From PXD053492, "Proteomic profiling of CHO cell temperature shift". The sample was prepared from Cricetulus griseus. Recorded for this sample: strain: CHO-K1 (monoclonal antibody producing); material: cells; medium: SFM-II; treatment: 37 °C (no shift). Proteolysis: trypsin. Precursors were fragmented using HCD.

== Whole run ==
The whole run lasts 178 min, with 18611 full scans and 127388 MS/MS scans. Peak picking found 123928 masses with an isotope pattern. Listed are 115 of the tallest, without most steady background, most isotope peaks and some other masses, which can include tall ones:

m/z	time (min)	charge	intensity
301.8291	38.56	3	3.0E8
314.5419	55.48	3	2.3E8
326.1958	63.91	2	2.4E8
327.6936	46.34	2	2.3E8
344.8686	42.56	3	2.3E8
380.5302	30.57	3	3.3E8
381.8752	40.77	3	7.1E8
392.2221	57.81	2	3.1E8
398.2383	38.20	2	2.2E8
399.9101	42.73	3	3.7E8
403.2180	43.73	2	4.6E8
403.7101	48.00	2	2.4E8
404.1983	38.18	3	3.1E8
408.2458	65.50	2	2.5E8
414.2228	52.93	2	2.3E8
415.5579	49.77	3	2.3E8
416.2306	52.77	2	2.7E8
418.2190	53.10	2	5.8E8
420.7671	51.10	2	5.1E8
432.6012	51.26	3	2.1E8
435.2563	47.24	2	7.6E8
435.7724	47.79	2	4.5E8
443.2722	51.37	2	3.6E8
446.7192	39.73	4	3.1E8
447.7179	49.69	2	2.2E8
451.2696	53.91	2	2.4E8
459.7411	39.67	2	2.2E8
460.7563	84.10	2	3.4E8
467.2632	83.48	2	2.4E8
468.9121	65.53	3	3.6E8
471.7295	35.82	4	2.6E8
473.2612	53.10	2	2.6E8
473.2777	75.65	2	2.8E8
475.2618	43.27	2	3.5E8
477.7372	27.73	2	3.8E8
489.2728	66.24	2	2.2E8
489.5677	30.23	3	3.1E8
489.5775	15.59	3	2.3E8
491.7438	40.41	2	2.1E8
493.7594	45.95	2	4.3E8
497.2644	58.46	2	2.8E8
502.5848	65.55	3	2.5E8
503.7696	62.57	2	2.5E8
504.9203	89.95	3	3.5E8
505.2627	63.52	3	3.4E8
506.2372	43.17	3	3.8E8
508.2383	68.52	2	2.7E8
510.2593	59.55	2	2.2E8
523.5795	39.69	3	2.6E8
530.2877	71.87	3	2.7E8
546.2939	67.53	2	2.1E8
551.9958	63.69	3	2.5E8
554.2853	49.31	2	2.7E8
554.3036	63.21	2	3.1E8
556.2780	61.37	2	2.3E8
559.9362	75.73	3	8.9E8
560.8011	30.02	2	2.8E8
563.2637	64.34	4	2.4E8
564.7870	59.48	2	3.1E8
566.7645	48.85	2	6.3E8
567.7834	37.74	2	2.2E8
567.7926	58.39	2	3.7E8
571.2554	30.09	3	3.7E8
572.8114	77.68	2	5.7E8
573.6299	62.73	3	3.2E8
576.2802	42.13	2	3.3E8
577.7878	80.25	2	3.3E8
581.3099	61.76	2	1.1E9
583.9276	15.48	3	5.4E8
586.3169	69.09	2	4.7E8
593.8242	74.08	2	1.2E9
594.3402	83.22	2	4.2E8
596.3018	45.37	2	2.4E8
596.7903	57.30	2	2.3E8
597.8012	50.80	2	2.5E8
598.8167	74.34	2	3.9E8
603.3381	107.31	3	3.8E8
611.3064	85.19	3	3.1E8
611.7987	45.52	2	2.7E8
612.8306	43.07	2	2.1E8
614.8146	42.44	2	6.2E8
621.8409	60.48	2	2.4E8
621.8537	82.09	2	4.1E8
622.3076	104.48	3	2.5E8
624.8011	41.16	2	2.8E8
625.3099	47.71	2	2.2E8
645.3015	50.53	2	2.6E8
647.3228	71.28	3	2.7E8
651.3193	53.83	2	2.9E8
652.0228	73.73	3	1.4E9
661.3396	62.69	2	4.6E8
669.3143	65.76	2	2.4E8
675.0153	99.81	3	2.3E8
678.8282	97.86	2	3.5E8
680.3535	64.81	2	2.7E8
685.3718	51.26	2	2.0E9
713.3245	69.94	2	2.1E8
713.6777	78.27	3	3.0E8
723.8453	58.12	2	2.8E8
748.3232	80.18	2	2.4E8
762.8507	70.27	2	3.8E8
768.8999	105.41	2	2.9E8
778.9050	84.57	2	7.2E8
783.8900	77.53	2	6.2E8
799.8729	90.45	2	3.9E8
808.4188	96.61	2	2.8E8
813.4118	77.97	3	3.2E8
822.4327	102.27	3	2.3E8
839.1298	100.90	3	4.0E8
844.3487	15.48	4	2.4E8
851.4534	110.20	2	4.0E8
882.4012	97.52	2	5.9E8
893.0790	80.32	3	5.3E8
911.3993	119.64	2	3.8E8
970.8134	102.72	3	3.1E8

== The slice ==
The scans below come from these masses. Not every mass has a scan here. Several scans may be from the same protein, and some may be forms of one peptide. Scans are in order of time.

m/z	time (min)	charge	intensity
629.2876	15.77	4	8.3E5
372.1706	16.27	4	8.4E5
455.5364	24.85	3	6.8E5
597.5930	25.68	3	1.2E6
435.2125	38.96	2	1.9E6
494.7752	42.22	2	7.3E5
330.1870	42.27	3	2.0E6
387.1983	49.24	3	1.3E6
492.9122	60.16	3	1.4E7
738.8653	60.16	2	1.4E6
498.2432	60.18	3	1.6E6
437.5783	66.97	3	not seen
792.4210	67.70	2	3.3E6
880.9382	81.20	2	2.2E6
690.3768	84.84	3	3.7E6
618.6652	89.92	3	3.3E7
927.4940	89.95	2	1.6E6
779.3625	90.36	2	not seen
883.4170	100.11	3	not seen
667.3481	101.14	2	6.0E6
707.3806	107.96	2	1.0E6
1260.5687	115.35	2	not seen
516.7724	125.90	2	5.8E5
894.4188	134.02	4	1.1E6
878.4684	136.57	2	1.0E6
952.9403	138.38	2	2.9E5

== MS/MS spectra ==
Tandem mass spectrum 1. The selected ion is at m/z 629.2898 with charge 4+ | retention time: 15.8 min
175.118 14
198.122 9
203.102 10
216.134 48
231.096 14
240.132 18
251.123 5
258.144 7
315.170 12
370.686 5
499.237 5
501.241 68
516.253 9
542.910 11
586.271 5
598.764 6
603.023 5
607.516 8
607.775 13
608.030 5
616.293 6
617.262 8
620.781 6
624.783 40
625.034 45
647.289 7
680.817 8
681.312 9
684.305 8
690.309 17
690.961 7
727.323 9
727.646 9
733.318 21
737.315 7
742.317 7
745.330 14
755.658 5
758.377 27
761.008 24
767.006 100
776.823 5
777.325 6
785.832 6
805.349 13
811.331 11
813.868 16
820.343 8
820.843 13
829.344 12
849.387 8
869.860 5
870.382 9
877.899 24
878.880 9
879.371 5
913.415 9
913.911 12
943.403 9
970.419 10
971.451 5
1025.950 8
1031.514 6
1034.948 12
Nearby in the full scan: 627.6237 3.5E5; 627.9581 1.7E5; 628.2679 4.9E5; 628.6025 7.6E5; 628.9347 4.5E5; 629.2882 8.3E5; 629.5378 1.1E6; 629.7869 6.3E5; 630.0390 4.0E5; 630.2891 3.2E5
Labelled peaks: 175.12 [y1], 501.24 [y4], 251.12 [y4 2+], 315.17 [y5 2+], 758.38 [y6], 1031.51 [y9], 516.25 [y9 2+], 616.29 [y11 2+], 680.82 [y12 2+], 745.33 [y13 2+], 813.87 [y14 2+], 542.91 [y14 3+], 849.39 [y15 2+], 877.90 [y16 2+], 913.42 [y17 2+], 647.29 [y18 3+], 1034.95 [y19 2+], 690.31 [y19 3+], 733.32 [y20 3+], 767.01 [y21 3+], 216.13 [b2], 742.32 [b14 2+], 785.83 [b15 2+], 829.34 [b16 2+], 878.88 [b17 2+], 943.40 [b18 2+], 370.69 [y6-H2O 2+], 607.78 [y11-NH3 2+], 805.35 [y14-NH3 2+], 1025.95 [y19-H2O 2+], 198.12 [b2-H2O], 870.38 [b9-H2O], 776.82 [b15-H2O 2+], 777.33 [b15-NH3 2+], 820.34 [b16-H2O 2+], 820.84 [b16-NH3 2+], 624.78 [prec-H2O 4+], 625.03 [prec-NH3 4+], 203.10 [internal-TE-CO], 231.10 [internal-TE], 240.13 [internal-EK-H2O], 258.14 [internal-EK], 681.31 [y12 2+ 13C], 913.91 [y17 2+ 13C]
Ranking:
1. SKTEENAGAHEEAESSVEKPNDR - high
Protein: ATP-dependent RNA helicase (Ddx18, A0A9J7JSD0)

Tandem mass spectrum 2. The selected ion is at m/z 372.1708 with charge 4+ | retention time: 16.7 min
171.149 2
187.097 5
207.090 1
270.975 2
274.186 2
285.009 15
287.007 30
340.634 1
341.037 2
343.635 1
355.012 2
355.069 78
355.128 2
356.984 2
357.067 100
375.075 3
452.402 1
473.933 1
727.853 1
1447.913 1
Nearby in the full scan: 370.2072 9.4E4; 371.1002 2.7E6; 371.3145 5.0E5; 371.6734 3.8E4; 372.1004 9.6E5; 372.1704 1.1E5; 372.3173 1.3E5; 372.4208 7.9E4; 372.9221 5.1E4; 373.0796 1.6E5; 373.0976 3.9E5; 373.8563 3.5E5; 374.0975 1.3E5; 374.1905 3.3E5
Labelled peaks: nothing assigned
Ranking: no peptide assigned

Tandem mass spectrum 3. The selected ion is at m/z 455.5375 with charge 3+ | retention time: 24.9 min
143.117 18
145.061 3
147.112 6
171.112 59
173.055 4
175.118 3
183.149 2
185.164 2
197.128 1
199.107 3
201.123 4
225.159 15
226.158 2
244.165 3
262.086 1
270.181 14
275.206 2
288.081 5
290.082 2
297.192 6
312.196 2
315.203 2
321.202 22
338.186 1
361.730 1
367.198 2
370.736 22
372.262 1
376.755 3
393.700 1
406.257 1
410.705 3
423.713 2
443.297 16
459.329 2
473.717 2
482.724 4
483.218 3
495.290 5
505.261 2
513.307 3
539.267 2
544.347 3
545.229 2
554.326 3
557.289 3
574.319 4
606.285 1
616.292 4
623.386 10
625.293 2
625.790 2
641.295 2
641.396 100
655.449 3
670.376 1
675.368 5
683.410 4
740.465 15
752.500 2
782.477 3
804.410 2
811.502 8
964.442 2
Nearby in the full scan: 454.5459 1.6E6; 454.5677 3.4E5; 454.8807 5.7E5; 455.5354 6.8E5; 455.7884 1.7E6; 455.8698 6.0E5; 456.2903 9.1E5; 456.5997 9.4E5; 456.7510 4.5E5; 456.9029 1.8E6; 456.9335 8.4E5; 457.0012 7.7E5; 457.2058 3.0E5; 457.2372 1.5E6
Labelled peaks: 147.11 [y1], 244.17 [y2], 372.26 [y3], 574.32 [y5], 675.37 [y6], 338.19 [y6 2+], 804.41 [y7], 964.44 [y8], 482.72 [y8 2+], 539.27 [y9 2+], 625.29 [y11 2+], 173.06 [b2], 288.08 [b3], 557.29 [y5-NH3], 393.70 [y7-H2O 2+], 473.72 [y8-H2O 2+], 616.29 [y11-H2O 2+], 145.06 [a2], 625.79 [y11 2+ 13C]
Ranking:
1. N(+0.98)GDIC(+57.02)ETSDKPK - fairly high
Protein: Survival motor neuron protein (LOC100756440, A0A8C2MJF9)

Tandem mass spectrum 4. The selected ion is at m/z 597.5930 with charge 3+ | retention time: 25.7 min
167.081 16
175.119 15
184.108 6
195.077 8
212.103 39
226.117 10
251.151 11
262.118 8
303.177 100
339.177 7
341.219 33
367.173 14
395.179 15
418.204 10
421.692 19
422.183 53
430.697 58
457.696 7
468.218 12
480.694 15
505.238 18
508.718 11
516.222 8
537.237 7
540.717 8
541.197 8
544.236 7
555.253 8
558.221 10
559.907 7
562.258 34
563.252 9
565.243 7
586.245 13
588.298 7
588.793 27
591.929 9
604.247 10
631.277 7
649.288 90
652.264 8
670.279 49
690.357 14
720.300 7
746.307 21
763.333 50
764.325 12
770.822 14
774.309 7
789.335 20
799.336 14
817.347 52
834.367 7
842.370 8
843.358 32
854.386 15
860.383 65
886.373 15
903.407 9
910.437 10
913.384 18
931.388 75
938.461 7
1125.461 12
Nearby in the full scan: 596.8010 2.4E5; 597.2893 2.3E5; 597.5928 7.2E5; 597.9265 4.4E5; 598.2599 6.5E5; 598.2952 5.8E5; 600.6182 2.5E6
Labelled peaks: 175.12 [y1], 303.18 [y2], 418.20 [y3], 505.24 [y4], 562.26 [y5], 649.29 [y6], 763.33 [y7], 860.38 [y8], 430.70 [y8 2+], 367.17 [b4], 468.22 [b5], 555.25 [b6], 670.28 [b7], 817.35 [b8], 931.39 [b9], 631.28 [y6-H2O], 746.31 [y7-NH3], 842.37 [y8-H2O], 843.36 [y8-NH3], 421.69 [y8-H2O 2+], 422.18 [y8-NH3 2+], 212.10 [b3-H2O], 537.24 [b6-H2O], 652.26 [b7-H2O], 799.34 [b8-H2O], 913.38 [b9-H2O], 1125.46 [b11-NH3], 339.18 [a4], 262.12 [internal-FN]
Ranking:
1. AASHTSDFNPNSGSDQR - high
Protein: Ataxin-2 isoform X3 (Atxn2, A0A9J7FYN4)

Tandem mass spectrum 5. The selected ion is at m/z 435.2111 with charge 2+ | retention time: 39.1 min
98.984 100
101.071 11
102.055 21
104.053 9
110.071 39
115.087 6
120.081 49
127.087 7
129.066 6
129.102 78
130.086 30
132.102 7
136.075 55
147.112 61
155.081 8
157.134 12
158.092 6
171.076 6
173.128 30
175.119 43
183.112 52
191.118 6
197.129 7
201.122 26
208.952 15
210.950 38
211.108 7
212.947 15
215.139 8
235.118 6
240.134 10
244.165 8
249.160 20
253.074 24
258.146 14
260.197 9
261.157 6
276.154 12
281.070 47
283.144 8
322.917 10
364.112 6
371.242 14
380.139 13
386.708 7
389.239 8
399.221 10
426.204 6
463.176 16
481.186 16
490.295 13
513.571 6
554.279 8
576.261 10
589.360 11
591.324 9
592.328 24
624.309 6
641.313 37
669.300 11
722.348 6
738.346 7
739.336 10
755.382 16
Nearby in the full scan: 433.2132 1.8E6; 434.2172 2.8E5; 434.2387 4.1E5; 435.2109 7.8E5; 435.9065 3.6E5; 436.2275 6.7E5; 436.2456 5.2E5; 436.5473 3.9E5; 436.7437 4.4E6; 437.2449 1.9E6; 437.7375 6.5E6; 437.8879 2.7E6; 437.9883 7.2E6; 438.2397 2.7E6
Labelled peaks: 147.11 [y1], 276.15 [y2], 389.24 [y3], 589.36 [y5], 281.07 [b2], 380.14 [b3], 481.19 [b4], 129.10 [y1-H2O], 130.09 [y1-NH3], 258.15 [y2-H2O], 463.18 [b4-H2O], 576.26 [b5-H2O], 253.07 [a2], 426.20 [prec-H2O 2+], 102.06 [immonium E], 110.07 [immonium H]
Ranking:
1. C(+39.99)HVTIEK - medium
Protein: E3 ubiquitin-protein ligase ARIH1 (Arih1, A0A8C2MXR1), if the peptide is right

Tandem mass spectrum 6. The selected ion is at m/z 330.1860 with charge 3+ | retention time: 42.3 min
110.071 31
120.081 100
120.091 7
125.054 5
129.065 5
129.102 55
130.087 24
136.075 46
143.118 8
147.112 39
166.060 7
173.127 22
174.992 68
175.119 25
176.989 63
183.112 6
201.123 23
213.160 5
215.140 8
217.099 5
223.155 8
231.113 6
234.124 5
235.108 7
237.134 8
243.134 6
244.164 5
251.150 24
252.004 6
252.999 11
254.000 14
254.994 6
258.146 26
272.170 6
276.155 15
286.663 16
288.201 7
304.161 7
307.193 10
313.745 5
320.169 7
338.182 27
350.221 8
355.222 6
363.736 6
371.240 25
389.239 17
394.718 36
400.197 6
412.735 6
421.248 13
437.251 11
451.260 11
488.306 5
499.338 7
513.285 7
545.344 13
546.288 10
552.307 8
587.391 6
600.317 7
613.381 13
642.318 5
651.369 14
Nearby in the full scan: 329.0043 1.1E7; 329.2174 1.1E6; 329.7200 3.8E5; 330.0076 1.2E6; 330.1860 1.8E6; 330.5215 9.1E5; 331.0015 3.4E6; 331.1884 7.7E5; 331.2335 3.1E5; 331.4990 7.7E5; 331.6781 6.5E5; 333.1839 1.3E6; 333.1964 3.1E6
Labelled peaks: 147.11 [y1], 276.16 [y2], 389.24 [y3], 552.31 [y4], 651.37 [y5], 394.72 [y6 2+], 451.26 [y7 2+], 201.12 [b2], 338.18 [b3], 437.25 [b4], 600.32 [b5], 129.10 [y1-H2O], 130.09 [y1-NH3], 258.15 [y2-H2O], 183.11 [b2-H2O], 320.17 [b3-H2O], 173.13 [a2], 350.22 [internal-LHV], 400.20 [internal-HVY], 513.29 [internal-LHVY], 110.07 [immonium H], 136.08 [immonium Y]
Ranking:
1. SLHVYLEK - high
Protein: Enoyl-CoA delta isomerase 1, mitochondrial (Eci1, A0A9J7JXD7)

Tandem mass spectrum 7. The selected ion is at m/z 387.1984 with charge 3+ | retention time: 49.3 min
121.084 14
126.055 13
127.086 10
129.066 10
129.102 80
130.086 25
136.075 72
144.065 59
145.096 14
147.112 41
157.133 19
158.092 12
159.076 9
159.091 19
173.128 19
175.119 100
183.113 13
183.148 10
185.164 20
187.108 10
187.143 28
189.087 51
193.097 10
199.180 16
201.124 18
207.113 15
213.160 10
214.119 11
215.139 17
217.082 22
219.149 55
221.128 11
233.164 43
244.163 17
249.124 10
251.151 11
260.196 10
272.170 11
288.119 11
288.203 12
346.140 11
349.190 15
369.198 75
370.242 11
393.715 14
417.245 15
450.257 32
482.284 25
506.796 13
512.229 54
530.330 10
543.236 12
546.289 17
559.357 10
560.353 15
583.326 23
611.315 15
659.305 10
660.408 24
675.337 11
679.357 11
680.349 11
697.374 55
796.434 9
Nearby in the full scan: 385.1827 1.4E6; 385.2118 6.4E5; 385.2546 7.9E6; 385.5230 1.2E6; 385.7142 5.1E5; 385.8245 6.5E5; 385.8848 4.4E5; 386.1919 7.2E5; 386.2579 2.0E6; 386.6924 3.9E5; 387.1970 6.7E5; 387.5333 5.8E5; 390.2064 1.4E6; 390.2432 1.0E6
Labelled peaks: 175.12 [y1], 369.20 [y3], 482.28 [y4], 583.33 [y5], 697.37 [y6], 349.19 [y6 2+], 796.43 [y7], 217.08 [b2], 158.09 [y1-NH3], 679.36 [y6-H2O], 680.35 [y6-NH3], 346.14 [b3-H2O], 189.09 [a2]
Ranking:
1. DTFVNTIGHR - high
Protein: Enoyl-CoA delta isomerase 1, mitochondrial (Eci1, A0A9J7JXD7)

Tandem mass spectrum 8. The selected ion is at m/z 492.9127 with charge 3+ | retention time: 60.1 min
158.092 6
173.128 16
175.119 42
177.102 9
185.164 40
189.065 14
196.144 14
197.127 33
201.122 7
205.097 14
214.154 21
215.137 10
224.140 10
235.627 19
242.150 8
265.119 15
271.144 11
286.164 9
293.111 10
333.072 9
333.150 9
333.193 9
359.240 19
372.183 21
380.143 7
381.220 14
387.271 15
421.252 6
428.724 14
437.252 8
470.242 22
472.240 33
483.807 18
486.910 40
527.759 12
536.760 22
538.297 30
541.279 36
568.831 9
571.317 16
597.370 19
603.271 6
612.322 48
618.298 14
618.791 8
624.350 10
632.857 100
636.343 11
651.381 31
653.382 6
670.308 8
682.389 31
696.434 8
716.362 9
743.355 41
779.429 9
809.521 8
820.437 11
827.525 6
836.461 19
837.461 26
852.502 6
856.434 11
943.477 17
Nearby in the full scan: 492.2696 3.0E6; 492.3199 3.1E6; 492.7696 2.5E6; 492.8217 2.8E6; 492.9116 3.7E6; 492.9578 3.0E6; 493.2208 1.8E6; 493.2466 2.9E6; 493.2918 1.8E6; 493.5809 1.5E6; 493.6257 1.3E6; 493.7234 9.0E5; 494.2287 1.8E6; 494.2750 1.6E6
Labelled peaks: 175.12 [y1], 333.19 [y3], 470.24 [y4], 235.63 [y4 2+], 541.28 [y5], 271.14 [y5 2+], 612.32 [y6], 743.36 [y7], 372.18 [y7 2+], 856.43 [y8], 428.72 [y8 2+], 943.48 [y9], 472.24 [y9 2+], 536.76 [y10 2+], 618.30 [y11 2+], 242.15 [b2], 158.09 [y1-NH3], 527.76 [y10-H2O 2+], 224.14 [b2-H2O], 603.27 [b5-H2O], 716.36 [b6-H2O], 214.15 [a2], 486.91 [prec-H2O 3+], 173.13 [internal-SL-CO], 201.12 [internal-SL], 265.12 [internal-YE-CO], 293.11 [internal-YE], 380.14 [internal-YES]
Ranking:
1. QLYESLMAAHASR - high
Protein: Protein MIX23 (Mix23, G3HAJ9)
Further peaks fit a co-eluting peptide: FGQLTYVR [z=2] - 205.10 [b2], 437.25 [y3], 538.30 [y4], 651.38 [y5], 836.46 [y7]

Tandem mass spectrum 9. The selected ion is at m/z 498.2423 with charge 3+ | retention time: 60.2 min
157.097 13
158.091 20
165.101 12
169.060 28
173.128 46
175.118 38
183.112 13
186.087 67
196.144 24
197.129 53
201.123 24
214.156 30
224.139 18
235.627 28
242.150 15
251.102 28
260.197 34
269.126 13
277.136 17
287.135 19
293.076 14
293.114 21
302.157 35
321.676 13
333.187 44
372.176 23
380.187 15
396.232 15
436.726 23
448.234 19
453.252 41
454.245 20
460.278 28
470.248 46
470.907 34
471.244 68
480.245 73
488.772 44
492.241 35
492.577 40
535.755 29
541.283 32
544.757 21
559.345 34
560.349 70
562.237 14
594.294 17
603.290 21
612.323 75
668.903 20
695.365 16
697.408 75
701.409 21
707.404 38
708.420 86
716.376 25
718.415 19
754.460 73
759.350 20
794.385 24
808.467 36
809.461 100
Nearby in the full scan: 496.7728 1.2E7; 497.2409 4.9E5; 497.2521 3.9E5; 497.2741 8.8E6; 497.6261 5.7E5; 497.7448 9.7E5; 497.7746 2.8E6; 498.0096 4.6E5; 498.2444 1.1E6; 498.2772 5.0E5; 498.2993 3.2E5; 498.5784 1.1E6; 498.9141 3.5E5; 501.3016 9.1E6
Compared with scan 8, the neutral mass is about 15.99 Da heavier. Recurring here: scan 8's b2, y1, y3, y4, y4 2+, y5 and y6. Moved by the same mass, divided by the ion's charge: scan 8's y7 to 759.35, y7 2+ to 380.19, y8 2+ to 436.73, y9 2+ to 480.25, y10 2+ to 544.76.
Labelled peaks: 175.12 [y1], 333.19 [y3], 470.25 [y4], 235.63 [y4 2+], 541.28 [y5], 612.32 [y6], 759.35 [y7], 380.19 [y7 2+], 436.73 [y8 2+], 480.25 [y9 2+], 544.76 [y10 2+], 242.15 [b2], 158.09 [y1-NH3], 535.76 [y10-H2O 2+], 224.14 [b2-H2O], 214.16 [a2], 492.24 [prec-H2O 3+], 492.58 [prec-NH3 3+]
Ranking:
1. QLYESLM(+15.99)AAHASR - high
Protein: Protein MIX23 (Mix23, G3HAJ9)

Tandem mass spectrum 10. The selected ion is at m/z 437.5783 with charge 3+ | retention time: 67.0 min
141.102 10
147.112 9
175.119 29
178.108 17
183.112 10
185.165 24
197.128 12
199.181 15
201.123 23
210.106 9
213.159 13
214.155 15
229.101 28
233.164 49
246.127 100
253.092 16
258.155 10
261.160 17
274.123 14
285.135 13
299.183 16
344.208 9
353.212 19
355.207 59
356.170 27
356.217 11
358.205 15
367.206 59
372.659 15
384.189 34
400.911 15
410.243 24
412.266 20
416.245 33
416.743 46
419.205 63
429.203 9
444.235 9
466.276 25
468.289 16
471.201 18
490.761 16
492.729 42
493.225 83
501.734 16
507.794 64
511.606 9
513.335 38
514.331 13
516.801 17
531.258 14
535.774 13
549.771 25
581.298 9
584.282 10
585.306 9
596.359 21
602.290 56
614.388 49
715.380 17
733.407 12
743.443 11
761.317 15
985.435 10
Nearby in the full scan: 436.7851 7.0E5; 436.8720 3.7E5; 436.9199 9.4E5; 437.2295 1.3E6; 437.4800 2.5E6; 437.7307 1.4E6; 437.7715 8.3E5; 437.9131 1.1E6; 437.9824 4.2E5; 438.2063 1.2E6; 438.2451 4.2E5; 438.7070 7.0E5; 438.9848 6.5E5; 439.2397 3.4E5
Labelled peaks: 715.38 [y6], 299.18 [b3], 412.27 [b4], 596.36 [b6], 733.41 [b7], 367.21 [b7 2+], 416.74 [b8 2+], 466.28 [b9 2+], 516.80 [b10 2+], 358.21 [b7-H2O 2+], 507.79 [b10-H2O 2+], 416.25 [prec-CH4SO 3+]
Ranking:
1. RAALPSHVVTM(+15.99)L - high
Protein: Citrate synthase (Cs, A0A9J7F5P3)

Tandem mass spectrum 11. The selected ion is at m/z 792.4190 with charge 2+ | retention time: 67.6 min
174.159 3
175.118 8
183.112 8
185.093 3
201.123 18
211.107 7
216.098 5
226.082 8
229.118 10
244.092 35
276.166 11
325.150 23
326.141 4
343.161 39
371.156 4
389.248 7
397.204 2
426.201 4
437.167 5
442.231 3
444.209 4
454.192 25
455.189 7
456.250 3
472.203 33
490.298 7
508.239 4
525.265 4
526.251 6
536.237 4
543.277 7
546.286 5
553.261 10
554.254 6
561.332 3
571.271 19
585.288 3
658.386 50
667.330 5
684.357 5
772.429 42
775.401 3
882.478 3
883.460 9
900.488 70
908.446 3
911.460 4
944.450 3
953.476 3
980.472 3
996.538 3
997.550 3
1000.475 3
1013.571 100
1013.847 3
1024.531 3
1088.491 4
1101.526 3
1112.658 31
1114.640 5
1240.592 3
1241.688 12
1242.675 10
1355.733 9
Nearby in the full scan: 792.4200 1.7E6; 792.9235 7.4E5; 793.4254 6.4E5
Labelled peaks: 175.12 [y1], 276.17 [y2], 389.25 [y3], 490.30 [y4], 561.33 [y5], 658.39 [y6], 772.43 [y7], 900.49 [y8], 1013.57 [y9], 1241.69 [y11], 1355.73 [y12], 229.12 [b2], 343.16 [b3], 472.20 [b4], 571.27 [b5], 684.36 [b6], 882.48 [y8-H2O], 883.46 [y8-NH3], 442.23 [y8-NH3 2+], 996.54 [y9-NH3], 211.11 [b2-H2O], 325.15 [b3-H2O], 454.19 [b4-H2O], 553.26 [b5-H2O], 667.33 [b6-NH3], 908.45 [b8-H2O], 201.12 [a2], 444.21 [a4], 543.28 [a5], 216.10 [internal-NE-CO], 226.08 [internal-NE-H2O], 244.09 [internal-NE], 997.55 [y9-NH3 13C]
Ranking:
1. EVNEVIQNPATITR - high
Protein: E3 ubiquitin-protein ligase ARIH1 (Arih1, A0A8C2MXR1)

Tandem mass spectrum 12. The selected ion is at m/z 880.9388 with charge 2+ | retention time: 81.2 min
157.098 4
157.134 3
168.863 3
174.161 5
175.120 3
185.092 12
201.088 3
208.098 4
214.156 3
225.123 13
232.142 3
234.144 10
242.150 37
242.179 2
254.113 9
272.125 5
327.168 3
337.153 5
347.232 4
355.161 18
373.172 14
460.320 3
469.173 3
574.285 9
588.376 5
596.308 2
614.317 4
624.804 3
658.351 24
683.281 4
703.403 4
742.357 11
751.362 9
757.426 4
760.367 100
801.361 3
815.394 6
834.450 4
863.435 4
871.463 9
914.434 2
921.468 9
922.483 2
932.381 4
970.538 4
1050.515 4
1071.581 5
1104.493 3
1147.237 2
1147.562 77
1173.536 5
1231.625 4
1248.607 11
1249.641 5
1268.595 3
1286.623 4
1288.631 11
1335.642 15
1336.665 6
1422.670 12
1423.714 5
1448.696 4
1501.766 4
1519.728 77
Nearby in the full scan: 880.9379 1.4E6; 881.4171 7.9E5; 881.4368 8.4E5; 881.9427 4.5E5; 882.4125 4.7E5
Labelled peaks: 234.14 [y2], 347.23 [y3], 460.32 [y4], 588.38 [y5], 703.40 [y6], 834.45 [y7], 921.47 [y8], 1050.52 [y9], 1147.56 [y10], 574.29 [y10 2+], 1248.61 [y11], 624.80 [y11 2+], 1335.64 [y12], 1422.67 [y13], 1519.73 [y14], 760.37 [y14 2+], 242.15 [b2], 614.32 [b6], 751.36 [y14-H2O 2+], 815.39 [y15-H2O 2+], 225.12 [b2-NH3], 596.31 [b6-H2O], 214.16 [a2], 157.10 [internal-PS-CO], 185.09 [internal-PS], 254.11 [internal-PSS-H2O], 272.13 [internal-PSS], 373.17 [internal-PSST]
Ranking:
1. LQPSSTPESMDQLLSK - high
Protein: Ataxin-2 isoform X3 (Atxn2, A0A9J7FYN4)

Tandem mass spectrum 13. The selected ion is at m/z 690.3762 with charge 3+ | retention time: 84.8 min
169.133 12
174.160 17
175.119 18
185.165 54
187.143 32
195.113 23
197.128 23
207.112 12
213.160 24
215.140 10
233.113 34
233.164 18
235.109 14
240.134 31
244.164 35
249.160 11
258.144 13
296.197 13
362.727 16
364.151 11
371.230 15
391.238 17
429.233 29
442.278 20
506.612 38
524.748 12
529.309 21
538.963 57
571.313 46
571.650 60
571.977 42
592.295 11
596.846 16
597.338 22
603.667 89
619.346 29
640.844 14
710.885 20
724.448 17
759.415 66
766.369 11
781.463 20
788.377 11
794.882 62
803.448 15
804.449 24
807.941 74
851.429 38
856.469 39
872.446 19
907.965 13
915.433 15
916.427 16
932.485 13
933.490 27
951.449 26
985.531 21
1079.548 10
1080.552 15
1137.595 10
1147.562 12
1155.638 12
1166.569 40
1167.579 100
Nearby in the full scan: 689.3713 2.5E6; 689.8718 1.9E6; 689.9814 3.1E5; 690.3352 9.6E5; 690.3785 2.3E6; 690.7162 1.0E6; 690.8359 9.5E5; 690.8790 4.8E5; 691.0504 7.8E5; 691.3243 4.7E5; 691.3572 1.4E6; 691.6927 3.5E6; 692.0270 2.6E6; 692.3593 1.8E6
Labelled peaks: 175.12 [y1], 442.28 [y4], 724.45 [y7], 362.73 [y7 2+], 781.46 [y8], 391.24 [y8 2+], 596.85 [y13 2+], 710.89 [y15 2+], 759.42 [y16 2+], 807.94 [y17 2+], 856.47 [y18 2+], 571.31 [y18 3+], 603.67 [y19 3+], 233.16 [a2], 571.65 [y18 3+ 13C]
Ranking:
1. FLPPPPPMPGSGLGPGKPGLR - fairly high
Protein: Survival motor neuron protein (LOC100756440, A0A8C2MJF9)

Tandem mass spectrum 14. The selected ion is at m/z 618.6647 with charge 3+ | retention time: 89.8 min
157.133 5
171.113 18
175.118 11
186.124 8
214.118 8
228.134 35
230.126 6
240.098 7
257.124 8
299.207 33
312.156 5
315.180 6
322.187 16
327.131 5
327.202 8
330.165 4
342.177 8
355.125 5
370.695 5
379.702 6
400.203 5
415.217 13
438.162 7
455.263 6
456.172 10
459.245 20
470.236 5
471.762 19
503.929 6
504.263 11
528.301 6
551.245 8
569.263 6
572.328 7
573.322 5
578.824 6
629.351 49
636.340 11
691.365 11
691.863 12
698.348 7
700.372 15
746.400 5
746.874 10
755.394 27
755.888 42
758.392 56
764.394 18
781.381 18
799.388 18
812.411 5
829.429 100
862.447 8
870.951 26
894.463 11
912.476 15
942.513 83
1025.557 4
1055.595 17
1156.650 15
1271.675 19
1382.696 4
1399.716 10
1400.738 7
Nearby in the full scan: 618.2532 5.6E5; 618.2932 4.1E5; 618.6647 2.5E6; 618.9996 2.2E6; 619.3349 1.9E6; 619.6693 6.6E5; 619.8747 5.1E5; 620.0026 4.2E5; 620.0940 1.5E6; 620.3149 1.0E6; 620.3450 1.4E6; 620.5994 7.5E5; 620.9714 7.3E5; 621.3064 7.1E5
Labelled peaks: 175.12 [y1], 322.19 [y2], 459.25 [y3], 230.13 [y3 2+], 572.33 [y4], 629.35 [y5], 315.18 [y5 2+], 758.39 [y6], 379.70 [y6 2+], 829.43 [y7], 415.22 [y7 2+], 942.51 [y8], 471.76 [y8 2+], 1055.60 [y9], 528.30 [y9 2+], 1156.65 [y10], 578.82 [y10 2+], 1271.68 [y11], 636.34 [y11 2+], 1399.72 [y12], 700.37 [y12 2+], 764.39 [y13 2+], 870.95 [y16 2+], 171.11 [b2], 228.13 [b3], 327.20 [b4], 455.26 [b5], 698.35 [b7], 799.39 [b8], 912.48 [b9], 1025.56 [b10], 370.70 [y6-H2O 2+], 812.41 [y7-NH3], 1382.70 [y12-NH3], 691.37 [y12-H2O 2+], 691.86 [y12-NH3 2+], 755.39 [y13-H2O 2+], 755.89 [y13-NH3 2+], 862.45 [y16-NH3 2+], 781.38 [b8-H2O], 894.46 [b9-H2O], 299.21 [a4], 214.12 [internal-GGV], 257.12 [internal-QQ], 312.16 [internal-DTI-H2O], 330.17 [internal-DTI], 342.18 [internal-GGVQ]
Ranking:
1. IGGVQQDTILAEGLHFR - high
Protein: Prohibitin (Phb2, A0A8C2QFN4)

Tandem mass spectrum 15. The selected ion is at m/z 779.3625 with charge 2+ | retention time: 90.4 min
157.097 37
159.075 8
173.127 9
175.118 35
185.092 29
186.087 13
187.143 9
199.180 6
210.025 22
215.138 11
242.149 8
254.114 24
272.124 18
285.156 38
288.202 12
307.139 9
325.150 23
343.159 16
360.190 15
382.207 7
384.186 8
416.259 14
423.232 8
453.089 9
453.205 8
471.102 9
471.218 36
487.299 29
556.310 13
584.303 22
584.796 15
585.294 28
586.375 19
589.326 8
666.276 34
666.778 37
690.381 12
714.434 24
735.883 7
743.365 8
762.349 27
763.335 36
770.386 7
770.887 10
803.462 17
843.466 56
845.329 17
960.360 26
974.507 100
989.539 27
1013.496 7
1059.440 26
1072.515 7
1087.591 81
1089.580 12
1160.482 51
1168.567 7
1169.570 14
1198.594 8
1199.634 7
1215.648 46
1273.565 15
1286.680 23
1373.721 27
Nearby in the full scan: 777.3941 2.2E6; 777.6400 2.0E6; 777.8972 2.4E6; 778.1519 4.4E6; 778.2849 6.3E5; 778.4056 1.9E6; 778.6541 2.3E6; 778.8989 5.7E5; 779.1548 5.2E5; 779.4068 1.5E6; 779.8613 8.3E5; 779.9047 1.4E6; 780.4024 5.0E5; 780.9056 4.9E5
Labelled peaks: 175.12 [y1], 960.36 [y8], 1059.44 [y9], 1160.48 [y10], 1273.57 [y11], 157.10 [b2], 285.16 [b3]
Ranking:
1. VGQITVDMMYGGMR - fairly high
Protein: Citrate synthase (Cs, A0A9J7F5P3)

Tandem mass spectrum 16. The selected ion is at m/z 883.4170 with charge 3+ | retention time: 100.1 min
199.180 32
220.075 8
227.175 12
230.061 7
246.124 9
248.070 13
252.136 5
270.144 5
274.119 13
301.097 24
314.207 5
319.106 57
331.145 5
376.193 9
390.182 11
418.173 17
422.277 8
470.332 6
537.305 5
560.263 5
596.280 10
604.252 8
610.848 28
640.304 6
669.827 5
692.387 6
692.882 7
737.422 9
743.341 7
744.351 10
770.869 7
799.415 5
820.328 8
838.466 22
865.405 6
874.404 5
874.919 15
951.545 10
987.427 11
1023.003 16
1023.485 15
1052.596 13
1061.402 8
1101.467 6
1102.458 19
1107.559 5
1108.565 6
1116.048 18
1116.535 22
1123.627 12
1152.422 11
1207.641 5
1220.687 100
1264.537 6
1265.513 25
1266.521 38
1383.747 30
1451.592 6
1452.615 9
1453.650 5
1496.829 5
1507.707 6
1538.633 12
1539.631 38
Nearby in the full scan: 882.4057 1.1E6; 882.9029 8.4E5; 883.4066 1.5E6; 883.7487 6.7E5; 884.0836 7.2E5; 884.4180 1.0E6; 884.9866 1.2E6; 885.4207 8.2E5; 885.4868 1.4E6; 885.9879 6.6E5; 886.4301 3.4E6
Labelled peaks: 422.28 [y3], 537.31 [y4], 737.42 [y6], 838.47 [y7], 951.55 [y8], 1052.60 [y9], 1123.63 [y10], 1220.69 [y11], 610.85 [y11 2+], 1383.75 [y12], 692.39 [y12 2+], 1496.83 [y13], 1023.00 [y18 2+], 1116.05 [y19 2+], 248.07 [b2], 319.11 [b3], 418.17 [b4], 604.25 [b5], 820.33 [b7], 1152.42 [b10], 1265.51 [b11], 230.06 [b2-H2O], 301.10 [b3-H2O], 220.08 [a2], 390.18 [a4], 246.12 [internal-WS-CO], 252.14 [internal-PAT-H2O], 270.14 [internal-PAT], 274.12 [internal-WS], 331.15 [internal-GC(+57.02)I], 692.88 [y12 2+ 13C], 1266.52 [b11 13C]
Ranking:
1. C(+57.02)SAVWSEDGC(+57.02)IYPATITSIDFKK - high
Protein: Survival motor neuron protein (LOC100756440, A0A8C2MJF9)
Further peaks fit a co-eluting peptide: LISWYDNEFGYSNR [z=2] - 227.18 [b2], 314.21 [b3], 376.19 [y3], 596.28 [y5], 743.34 [y6]

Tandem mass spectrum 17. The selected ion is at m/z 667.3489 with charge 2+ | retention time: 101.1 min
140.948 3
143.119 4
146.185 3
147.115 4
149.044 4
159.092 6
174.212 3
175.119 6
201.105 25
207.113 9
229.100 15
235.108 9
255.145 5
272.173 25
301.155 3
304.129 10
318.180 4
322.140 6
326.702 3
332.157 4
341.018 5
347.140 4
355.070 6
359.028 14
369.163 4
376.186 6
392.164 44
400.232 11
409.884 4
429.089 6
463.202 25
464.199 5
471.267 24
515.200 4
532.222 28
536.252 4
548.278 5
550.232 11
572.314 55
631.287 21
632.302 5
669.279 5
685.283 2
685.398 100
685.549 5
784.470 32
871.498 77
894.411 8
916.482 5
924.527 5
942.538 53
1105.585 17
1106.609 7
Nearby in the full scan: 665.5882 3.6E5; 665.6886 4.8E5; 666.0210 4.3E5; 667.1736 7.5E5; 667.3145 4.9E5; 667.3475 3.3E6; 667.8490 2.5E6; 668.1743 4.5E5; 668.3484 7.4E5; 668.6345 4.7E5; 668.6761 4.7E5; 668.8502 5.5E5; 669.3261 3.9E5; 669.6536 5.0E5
Labelled peaks: 175.12 [y1], 272.17 [y2], 784.47 [y7], 871.50 [y8], 1105.59 [y10], 229.10 [b2], 463.20 [b4], 550.23 [b5], 255.15 [y2-NH3], 532.22 [b5-H2O], 201.11 [a2], 304.13 [internal-FSS-H2O], 322.14 [internal-FSS]
Ranking:
1. MPFSSLLGQTPR - medium
Protein: DNA cross-link repair 1A protein isoform X3 (Dclre1a, A0A9J7JIZ0), if the peptide is right

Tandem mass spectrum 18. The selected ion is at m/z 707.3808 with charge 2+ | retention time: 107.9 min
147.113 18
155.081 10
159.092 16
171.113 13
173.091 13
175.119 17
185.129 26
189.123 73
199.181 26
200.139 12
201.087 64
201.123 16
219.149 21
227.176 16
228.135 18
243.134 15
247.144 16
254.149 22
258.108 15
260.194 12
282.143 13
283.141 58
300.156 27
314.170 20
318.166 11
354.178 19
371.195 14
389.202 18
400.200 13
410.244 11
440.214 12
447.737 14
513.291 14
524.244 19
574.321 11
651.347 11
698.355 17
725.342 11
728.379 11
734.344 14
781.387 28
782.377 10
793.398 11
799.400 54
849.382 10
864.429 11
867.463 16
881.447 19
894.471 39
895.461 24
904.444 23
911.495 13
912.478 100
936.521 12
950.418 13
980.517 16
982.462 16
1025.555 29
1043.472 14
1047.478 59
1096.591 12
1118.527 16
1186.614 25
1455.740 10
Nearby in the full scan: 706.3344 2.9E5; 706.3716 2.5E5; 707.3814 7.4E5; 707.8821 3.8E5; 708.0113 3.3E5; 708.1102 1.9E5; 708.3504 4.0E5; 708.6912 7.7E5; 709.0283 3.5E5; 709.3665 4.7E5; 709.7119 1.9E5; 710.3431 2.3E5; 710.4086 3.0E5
Against scan 14, this peptide measures about 440.23 Da lighter. Shared peaks include that scan's b2, b3, b7, b8, b9 and b10. Moved by the same mass: scan 14's y5 to 189.12 (y2 here), y6 to 318.17 (y3 here), y7 to 389.20 (y4 here).
Labelled peaks: 189.12 [y2], 318.17 [y3], 389.20 [y4], 1186.61 [y11], 171.11 [b2], 228.14 [b3], 698.36 [b7], 799.40 [b8], 912.48 [b9], 1025.56 [b10], 1096.59 [b11], 300.16 [y3-H2O], 371.20 [y4-H2O], 781.39 [b8-H2O], 782.38 [b8-NH3], 894.47 [b9-H2O], 895.46 [b9-NH3], 200.14 [a3], 258.11 [internal-AEG], 314.17 [internal-LAE]
Ranking:
1. IGGVQQDTILAEGL - high
Protein: Prohibitin (Phb2, A0A8C2QFN4)

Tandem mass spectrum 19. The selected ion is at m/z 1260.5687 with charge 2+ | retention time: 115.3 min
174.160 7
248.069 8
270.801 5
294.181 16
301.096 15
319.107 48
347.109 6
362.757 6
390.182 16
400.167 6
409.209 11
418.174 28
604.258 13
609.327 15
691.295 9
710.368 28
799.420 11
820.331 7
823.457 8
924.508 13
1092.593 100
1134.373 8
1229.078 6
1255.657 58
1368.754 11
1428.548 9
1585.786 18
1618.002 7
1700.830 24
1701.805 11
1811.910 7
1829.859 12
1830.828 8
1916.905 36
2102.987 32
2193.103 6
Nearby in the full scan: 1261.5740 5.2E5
Compared with scan 16, this peptide measures about 128.11 Da lighter. The peaks in common include scan 16's b2, b3, b4, b5 and b7. Shifted by that mass: scan 16's y4 to 409.21 (y3 here), y6 to 609.33 (y5 here), y7 to 710.37 (y6 here), y8 to 823.46 (y7 here), y9 to 924.51 (y8 here).
Labelled peaks: 294.18 [y2], 409.21 [y3], 609.33 [y5], 710.37 [y6], 823.46 [y7], 924.51 [y8], 1092.59 [y10], 1255.66 [y11], 1368.75 [y12], 1585.79 [y14], 1700.83 [y15], 1829.86 [y16], 1916.91 [y17], 2102.99 [y18], 248.07 [b2], 319.11 [b3], 418.17 [b4], 604.26 [b5], 691.30 [b6], 820.33 [b7], 1428.55 [b12], 301.10 [b3-H2O], 400.17 [b4-H2O], 390.18 [a4]
Ranking:
1. C(+57.02)SAVWSEDGC(+57.02)IYPATITSIDFK - high
Protein: Survival motor neuron protein (LOC100756440, A0A8C2MJF9)

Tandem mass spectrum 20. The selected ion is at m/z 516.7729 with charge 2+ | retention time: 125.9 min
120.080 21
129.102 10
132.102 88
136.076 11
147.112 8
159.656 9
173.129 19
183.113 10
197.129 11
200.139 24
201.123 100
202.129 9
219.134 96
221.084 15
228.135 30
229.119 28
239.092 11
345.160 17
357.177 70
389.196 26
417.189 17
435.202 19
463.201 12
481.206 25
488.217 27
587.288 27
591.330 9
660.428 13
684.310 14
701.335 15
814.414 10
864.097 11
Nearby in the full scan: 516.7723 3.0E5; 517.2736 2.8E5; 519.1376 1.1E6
Labelled peaks: 132.10 [y1], 219.13 [y2], 229.12 [b2], 357.18 [b3], 488.22 [b4], 587.29 [b5], 701.34 [b6], 814.41 [b7], 684.31 [b6-NH3], 201.12 [a2], 200.14 [internal-NI-CO], 228.14 [internal-NI], 345.16 [internal-MVN]
Ranking:
1. DLQMVNISL - high
Protein: Prohibitin (Phb2, A0A8C2QFN4)

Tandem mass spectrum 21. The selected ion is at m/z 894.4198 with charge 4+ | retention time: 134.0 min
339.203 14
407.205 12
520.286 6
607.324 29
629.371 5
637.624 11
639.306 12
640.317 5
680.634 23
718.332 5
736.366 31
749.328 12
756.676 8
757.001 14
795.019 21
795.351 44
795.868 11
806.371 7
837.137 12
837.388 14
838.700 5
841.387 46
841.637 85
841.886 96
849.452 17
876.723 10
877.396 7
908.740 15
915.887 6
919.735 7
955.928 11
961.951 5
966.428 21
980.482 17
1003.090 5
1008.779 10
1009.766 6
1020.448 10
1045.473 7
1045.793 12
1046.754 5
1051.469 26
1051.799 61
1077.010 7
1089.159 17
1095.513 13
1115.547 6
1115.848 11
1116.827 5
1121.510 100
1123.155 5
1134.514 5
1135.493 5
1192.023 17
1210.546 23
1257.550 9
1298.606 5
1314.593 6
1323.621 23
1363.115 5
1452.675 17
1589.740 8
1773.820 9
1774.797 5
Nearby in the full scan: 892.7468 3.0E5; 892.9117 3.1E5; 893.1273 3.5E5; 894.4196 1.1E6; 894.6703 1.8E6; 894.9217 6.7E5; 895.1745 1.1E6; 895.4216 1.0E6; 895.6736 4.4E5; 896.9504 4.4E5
Labelled peaks: 407.21 [y3], 520.29 [y4], 607.32 [y5], 736.37 [y6], 849.45 [y7], 980.48 [y8], 1095.51 [y9], 1210.55 [y10], 1323.62 [y11], 1452.68 [y12], 1589.74 [y13], 961.95 [y16 2+], 908.74 [y22 3+], 1008.78 [y25 3+], 1051.47 [y26 3+], 1089.16 [y27 3+], 1121.51 [y28 3+], 841.39 [y28 4+], 718.33 [y12-NH3 2+], 339.20 [internal-PLQ], 639.31 [internal-PLQQGD], 841.64 [y28 4+ 13C], 841.89 [y28 4+ 13C2], 1051.80 [y26 3+ 13C]
Ranking:
1. VIPLQQGDEREEEEGLYHELDDMLESITMR - high
Protein: Fanconi anemia group I protein isoform X1 (Fanci, A0A8C2MN62)

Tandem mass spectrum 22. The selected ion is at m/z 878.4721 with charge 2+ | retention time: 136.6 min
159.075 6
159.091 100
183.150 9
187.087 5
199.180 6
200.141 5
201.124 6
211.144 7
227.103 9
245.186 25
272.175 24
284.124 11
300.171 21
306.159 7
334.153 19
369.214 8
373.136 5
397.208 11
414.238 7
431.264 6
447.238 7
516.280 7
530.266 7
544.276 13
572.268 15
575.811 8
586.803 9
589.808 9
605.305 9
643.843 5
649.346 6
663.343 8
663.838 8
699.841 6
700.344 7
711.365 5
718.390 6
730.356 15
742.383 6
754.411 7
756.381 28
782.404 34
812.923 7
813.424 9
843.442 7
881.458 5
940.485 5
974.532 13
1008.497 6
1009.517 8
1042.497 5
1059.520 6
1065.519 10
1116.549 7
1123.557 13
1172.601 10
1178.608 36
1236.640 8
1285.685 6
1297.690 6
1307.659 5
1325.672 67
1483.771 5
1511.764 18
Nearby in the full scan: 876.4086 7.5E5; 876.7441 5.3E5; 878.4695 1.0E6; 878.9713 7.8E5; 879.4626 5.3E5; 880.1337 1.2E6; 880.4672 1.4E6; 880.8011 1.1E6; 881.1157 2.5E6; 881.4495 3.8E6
Labelled peaks: 245.19 [y2], 431.26 [y3], 974.53 [y8], 200.14 [b2], 572.27 [b6], 782.40 [b8], 1008.50 [b10], 1065.52 [b11], 1178.61 [b12], 589.81 [b12 2+], 1325.67 [b13], 663.34 [b13 2+], 1511.76 [b14], 756.38 [b14 2+], 812.92 [b15 2+], 1307.66 [b13-H2O], 544.28 [a6], 754.41 [a8], 183.15 [internal-PL-CO], 211.14 [internal-PL], 227.10 [internal-EP], 272.18 [internal-WL-CO], 284.12 [internal-PEG], 300.17 [internal-WL], 306.16 [internal-FW-CO], 334.15 [internal-FW], 373.14 [internal-GGEE], 397.21 [internal-LPEG], 447.24 [internal-LFW], 730.36 [internal-PEGLFW], 159.09 [immonium W], 813.42 [b15 2+ 13C]
Ranking:
1. AKGGEEPLPEGLFWLL - high
Protein: Citrate synthase (Cs, A0A9J7F5P3)

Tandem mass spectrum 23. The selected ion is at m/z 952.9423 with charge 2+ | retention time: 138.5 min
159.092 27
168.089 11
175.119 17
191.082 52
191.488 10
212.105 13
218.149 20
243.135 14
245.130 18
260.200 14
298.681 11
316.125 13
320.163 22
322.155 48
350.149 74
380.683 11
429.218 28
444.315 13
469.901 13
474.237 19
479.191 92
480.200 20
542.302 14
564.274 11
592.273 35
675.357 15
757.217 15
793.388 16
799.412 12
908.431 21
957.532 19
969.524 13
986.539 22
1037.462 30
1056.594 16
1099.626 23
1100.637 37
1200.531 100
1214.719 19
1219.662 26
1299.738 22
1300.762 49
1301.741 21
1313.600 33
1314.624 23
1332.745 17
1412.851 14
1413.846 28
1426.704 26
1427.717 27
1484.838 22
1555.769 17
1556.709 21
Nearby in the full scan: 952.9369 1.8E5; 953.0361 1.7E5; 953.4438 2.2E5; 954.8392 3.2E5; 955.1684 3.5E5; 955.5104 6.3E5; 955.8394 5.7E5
Labelled peaks: 218.15 [y2], 444.32 [y4], 793.39 [y7], 908.43 [y8], 1037.46 [y9], 1200.53 [y10], 1313.60 [y11], 1426.70 [y12], 1555.77 [y13], 350.15 [b2], 479.19 [b3], 592.27 [b4], 322.16 [a2], 243.14 [internal-EL], 159.09 [immonium W], 1427.72 [y12 13C]
Ranking:
1. YWELIYEDCMDLIAK - high
Protein: Citrate synthase (Cs, A0A9J7F5P3)

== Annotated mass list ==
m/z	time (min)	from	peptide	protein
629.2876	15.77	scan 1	SKTEENAGAHEEAESSVEKPNDR	Ddx18
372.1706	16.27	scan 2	unknown	-
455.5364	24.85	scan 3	N(+0.98)GDIC(+57.02)ETSDKPK	Survival motor neuron protein (A0A8C2MJF9)
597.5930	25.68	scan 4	AASHTSDFNPNSGSDQR	Atxn2
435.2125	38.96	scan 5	C(+39.99)HVTIEK (uncertain)	Arih1, if the peptide is right
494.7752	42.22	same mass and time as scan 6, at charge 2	SLHVYLEK	Eci1
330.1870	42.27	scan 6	SLHVYLEK	Eci1
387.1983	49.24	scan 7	DTFVNTIGHR	Eci1
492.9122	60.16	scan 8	QLYESLMAAHASR	Mix23
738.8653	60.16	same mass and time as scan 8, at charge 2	QLYESLMAAHASR	Mix23
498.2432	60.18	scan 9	QLYESLM(+15.99)AAHASR	Mix23
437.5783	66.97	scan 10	RAALPSHVVTM(+15.99)L	Citrate synthase (A0A9J7F5P3)
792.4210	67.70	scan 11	EVNEVIQNPATITR	Arih1
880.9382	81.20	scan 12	LQPSSTPESMDQLLSK	Atxn2
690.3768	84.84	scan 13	FLPPPPPMPGSGLGPGKPGLR	Survival motor neuron protein (A0A8C2MJF9)
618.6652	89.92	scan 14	IGGVQQDTILAEGLHFR	Phb2
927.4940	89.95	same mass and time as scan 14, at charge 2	IGGVQQDTILAEGLHFR	Phb2
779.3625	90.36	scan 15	VGQITVDMMYGGMR	Citrate synthase (A0A9J7F5P3)
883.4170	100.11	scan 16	C(+57.02)SAVWSEDGC(+57.02)IYPATITSIDFKK	Survival motor neuron protein (A0A8C2MJF9)
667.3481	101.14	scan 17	MPFSSLLGQTPR (uncertain)	Dclre1a, if the peptide is right
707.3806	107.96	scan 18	IGGVQQDTILAEGL	Phb2
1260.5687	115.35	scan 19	C(+57.02)SAVWSEDGC(+57.02)IYPATITSIDFK	Survival motor neuron protein (A0A8C2MJF9)
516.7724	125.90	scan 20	DLQMVNISL	Phb2
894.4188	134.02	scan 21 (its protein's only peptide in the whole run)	VIPLQQGDEREEEEGLYHELDDMLESITMR	Fanci (rests on one peptide)
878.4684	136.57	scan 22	AKGGEEPLPEGLFWLL	Citrate synthase (A0A9J7F5P3)
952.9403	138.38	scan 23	YWELIYEDCMDLIAK	Citrate synthase (A0A9J7F5P3)

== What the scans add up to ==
- Scans 3, 13, 16 and 19: 4 peptides of Survival motor neuron protein (LOC100756440, A0A8C2MJF9). These scans cover residues 53-64, 95-117 and 188-208 of its 287 residues.
- Scans 4 and 12: 2 peptides of Ataxin-2 isoform X3 (Atxn2, A0A9J7FYN4). These scans cover residues 493-509 and 771-786 of its 1280 residues.
- Scans 6 and 7: 2 peptides of Enoyl-CoA delta isomerase 1, mitochondrial (Eci1, A0A9J7JXD7). These scans cover residues 178-187 and 276-283 of its 289 residues.
- Scans 10, 15, 22 and 23: 4 peptides of Citrate synthase (Cs, A0A9J7F5P3). These scans cover residues 60-73, 108-123, 144-155 and 194-208 of its 466 residues.
- Scans 14, 18 and 20: 3 peptides of Prohibitin (Phb2, A0A8C2QFN4). These scans cover residues 55-71 and 98-106 of its 298 residues.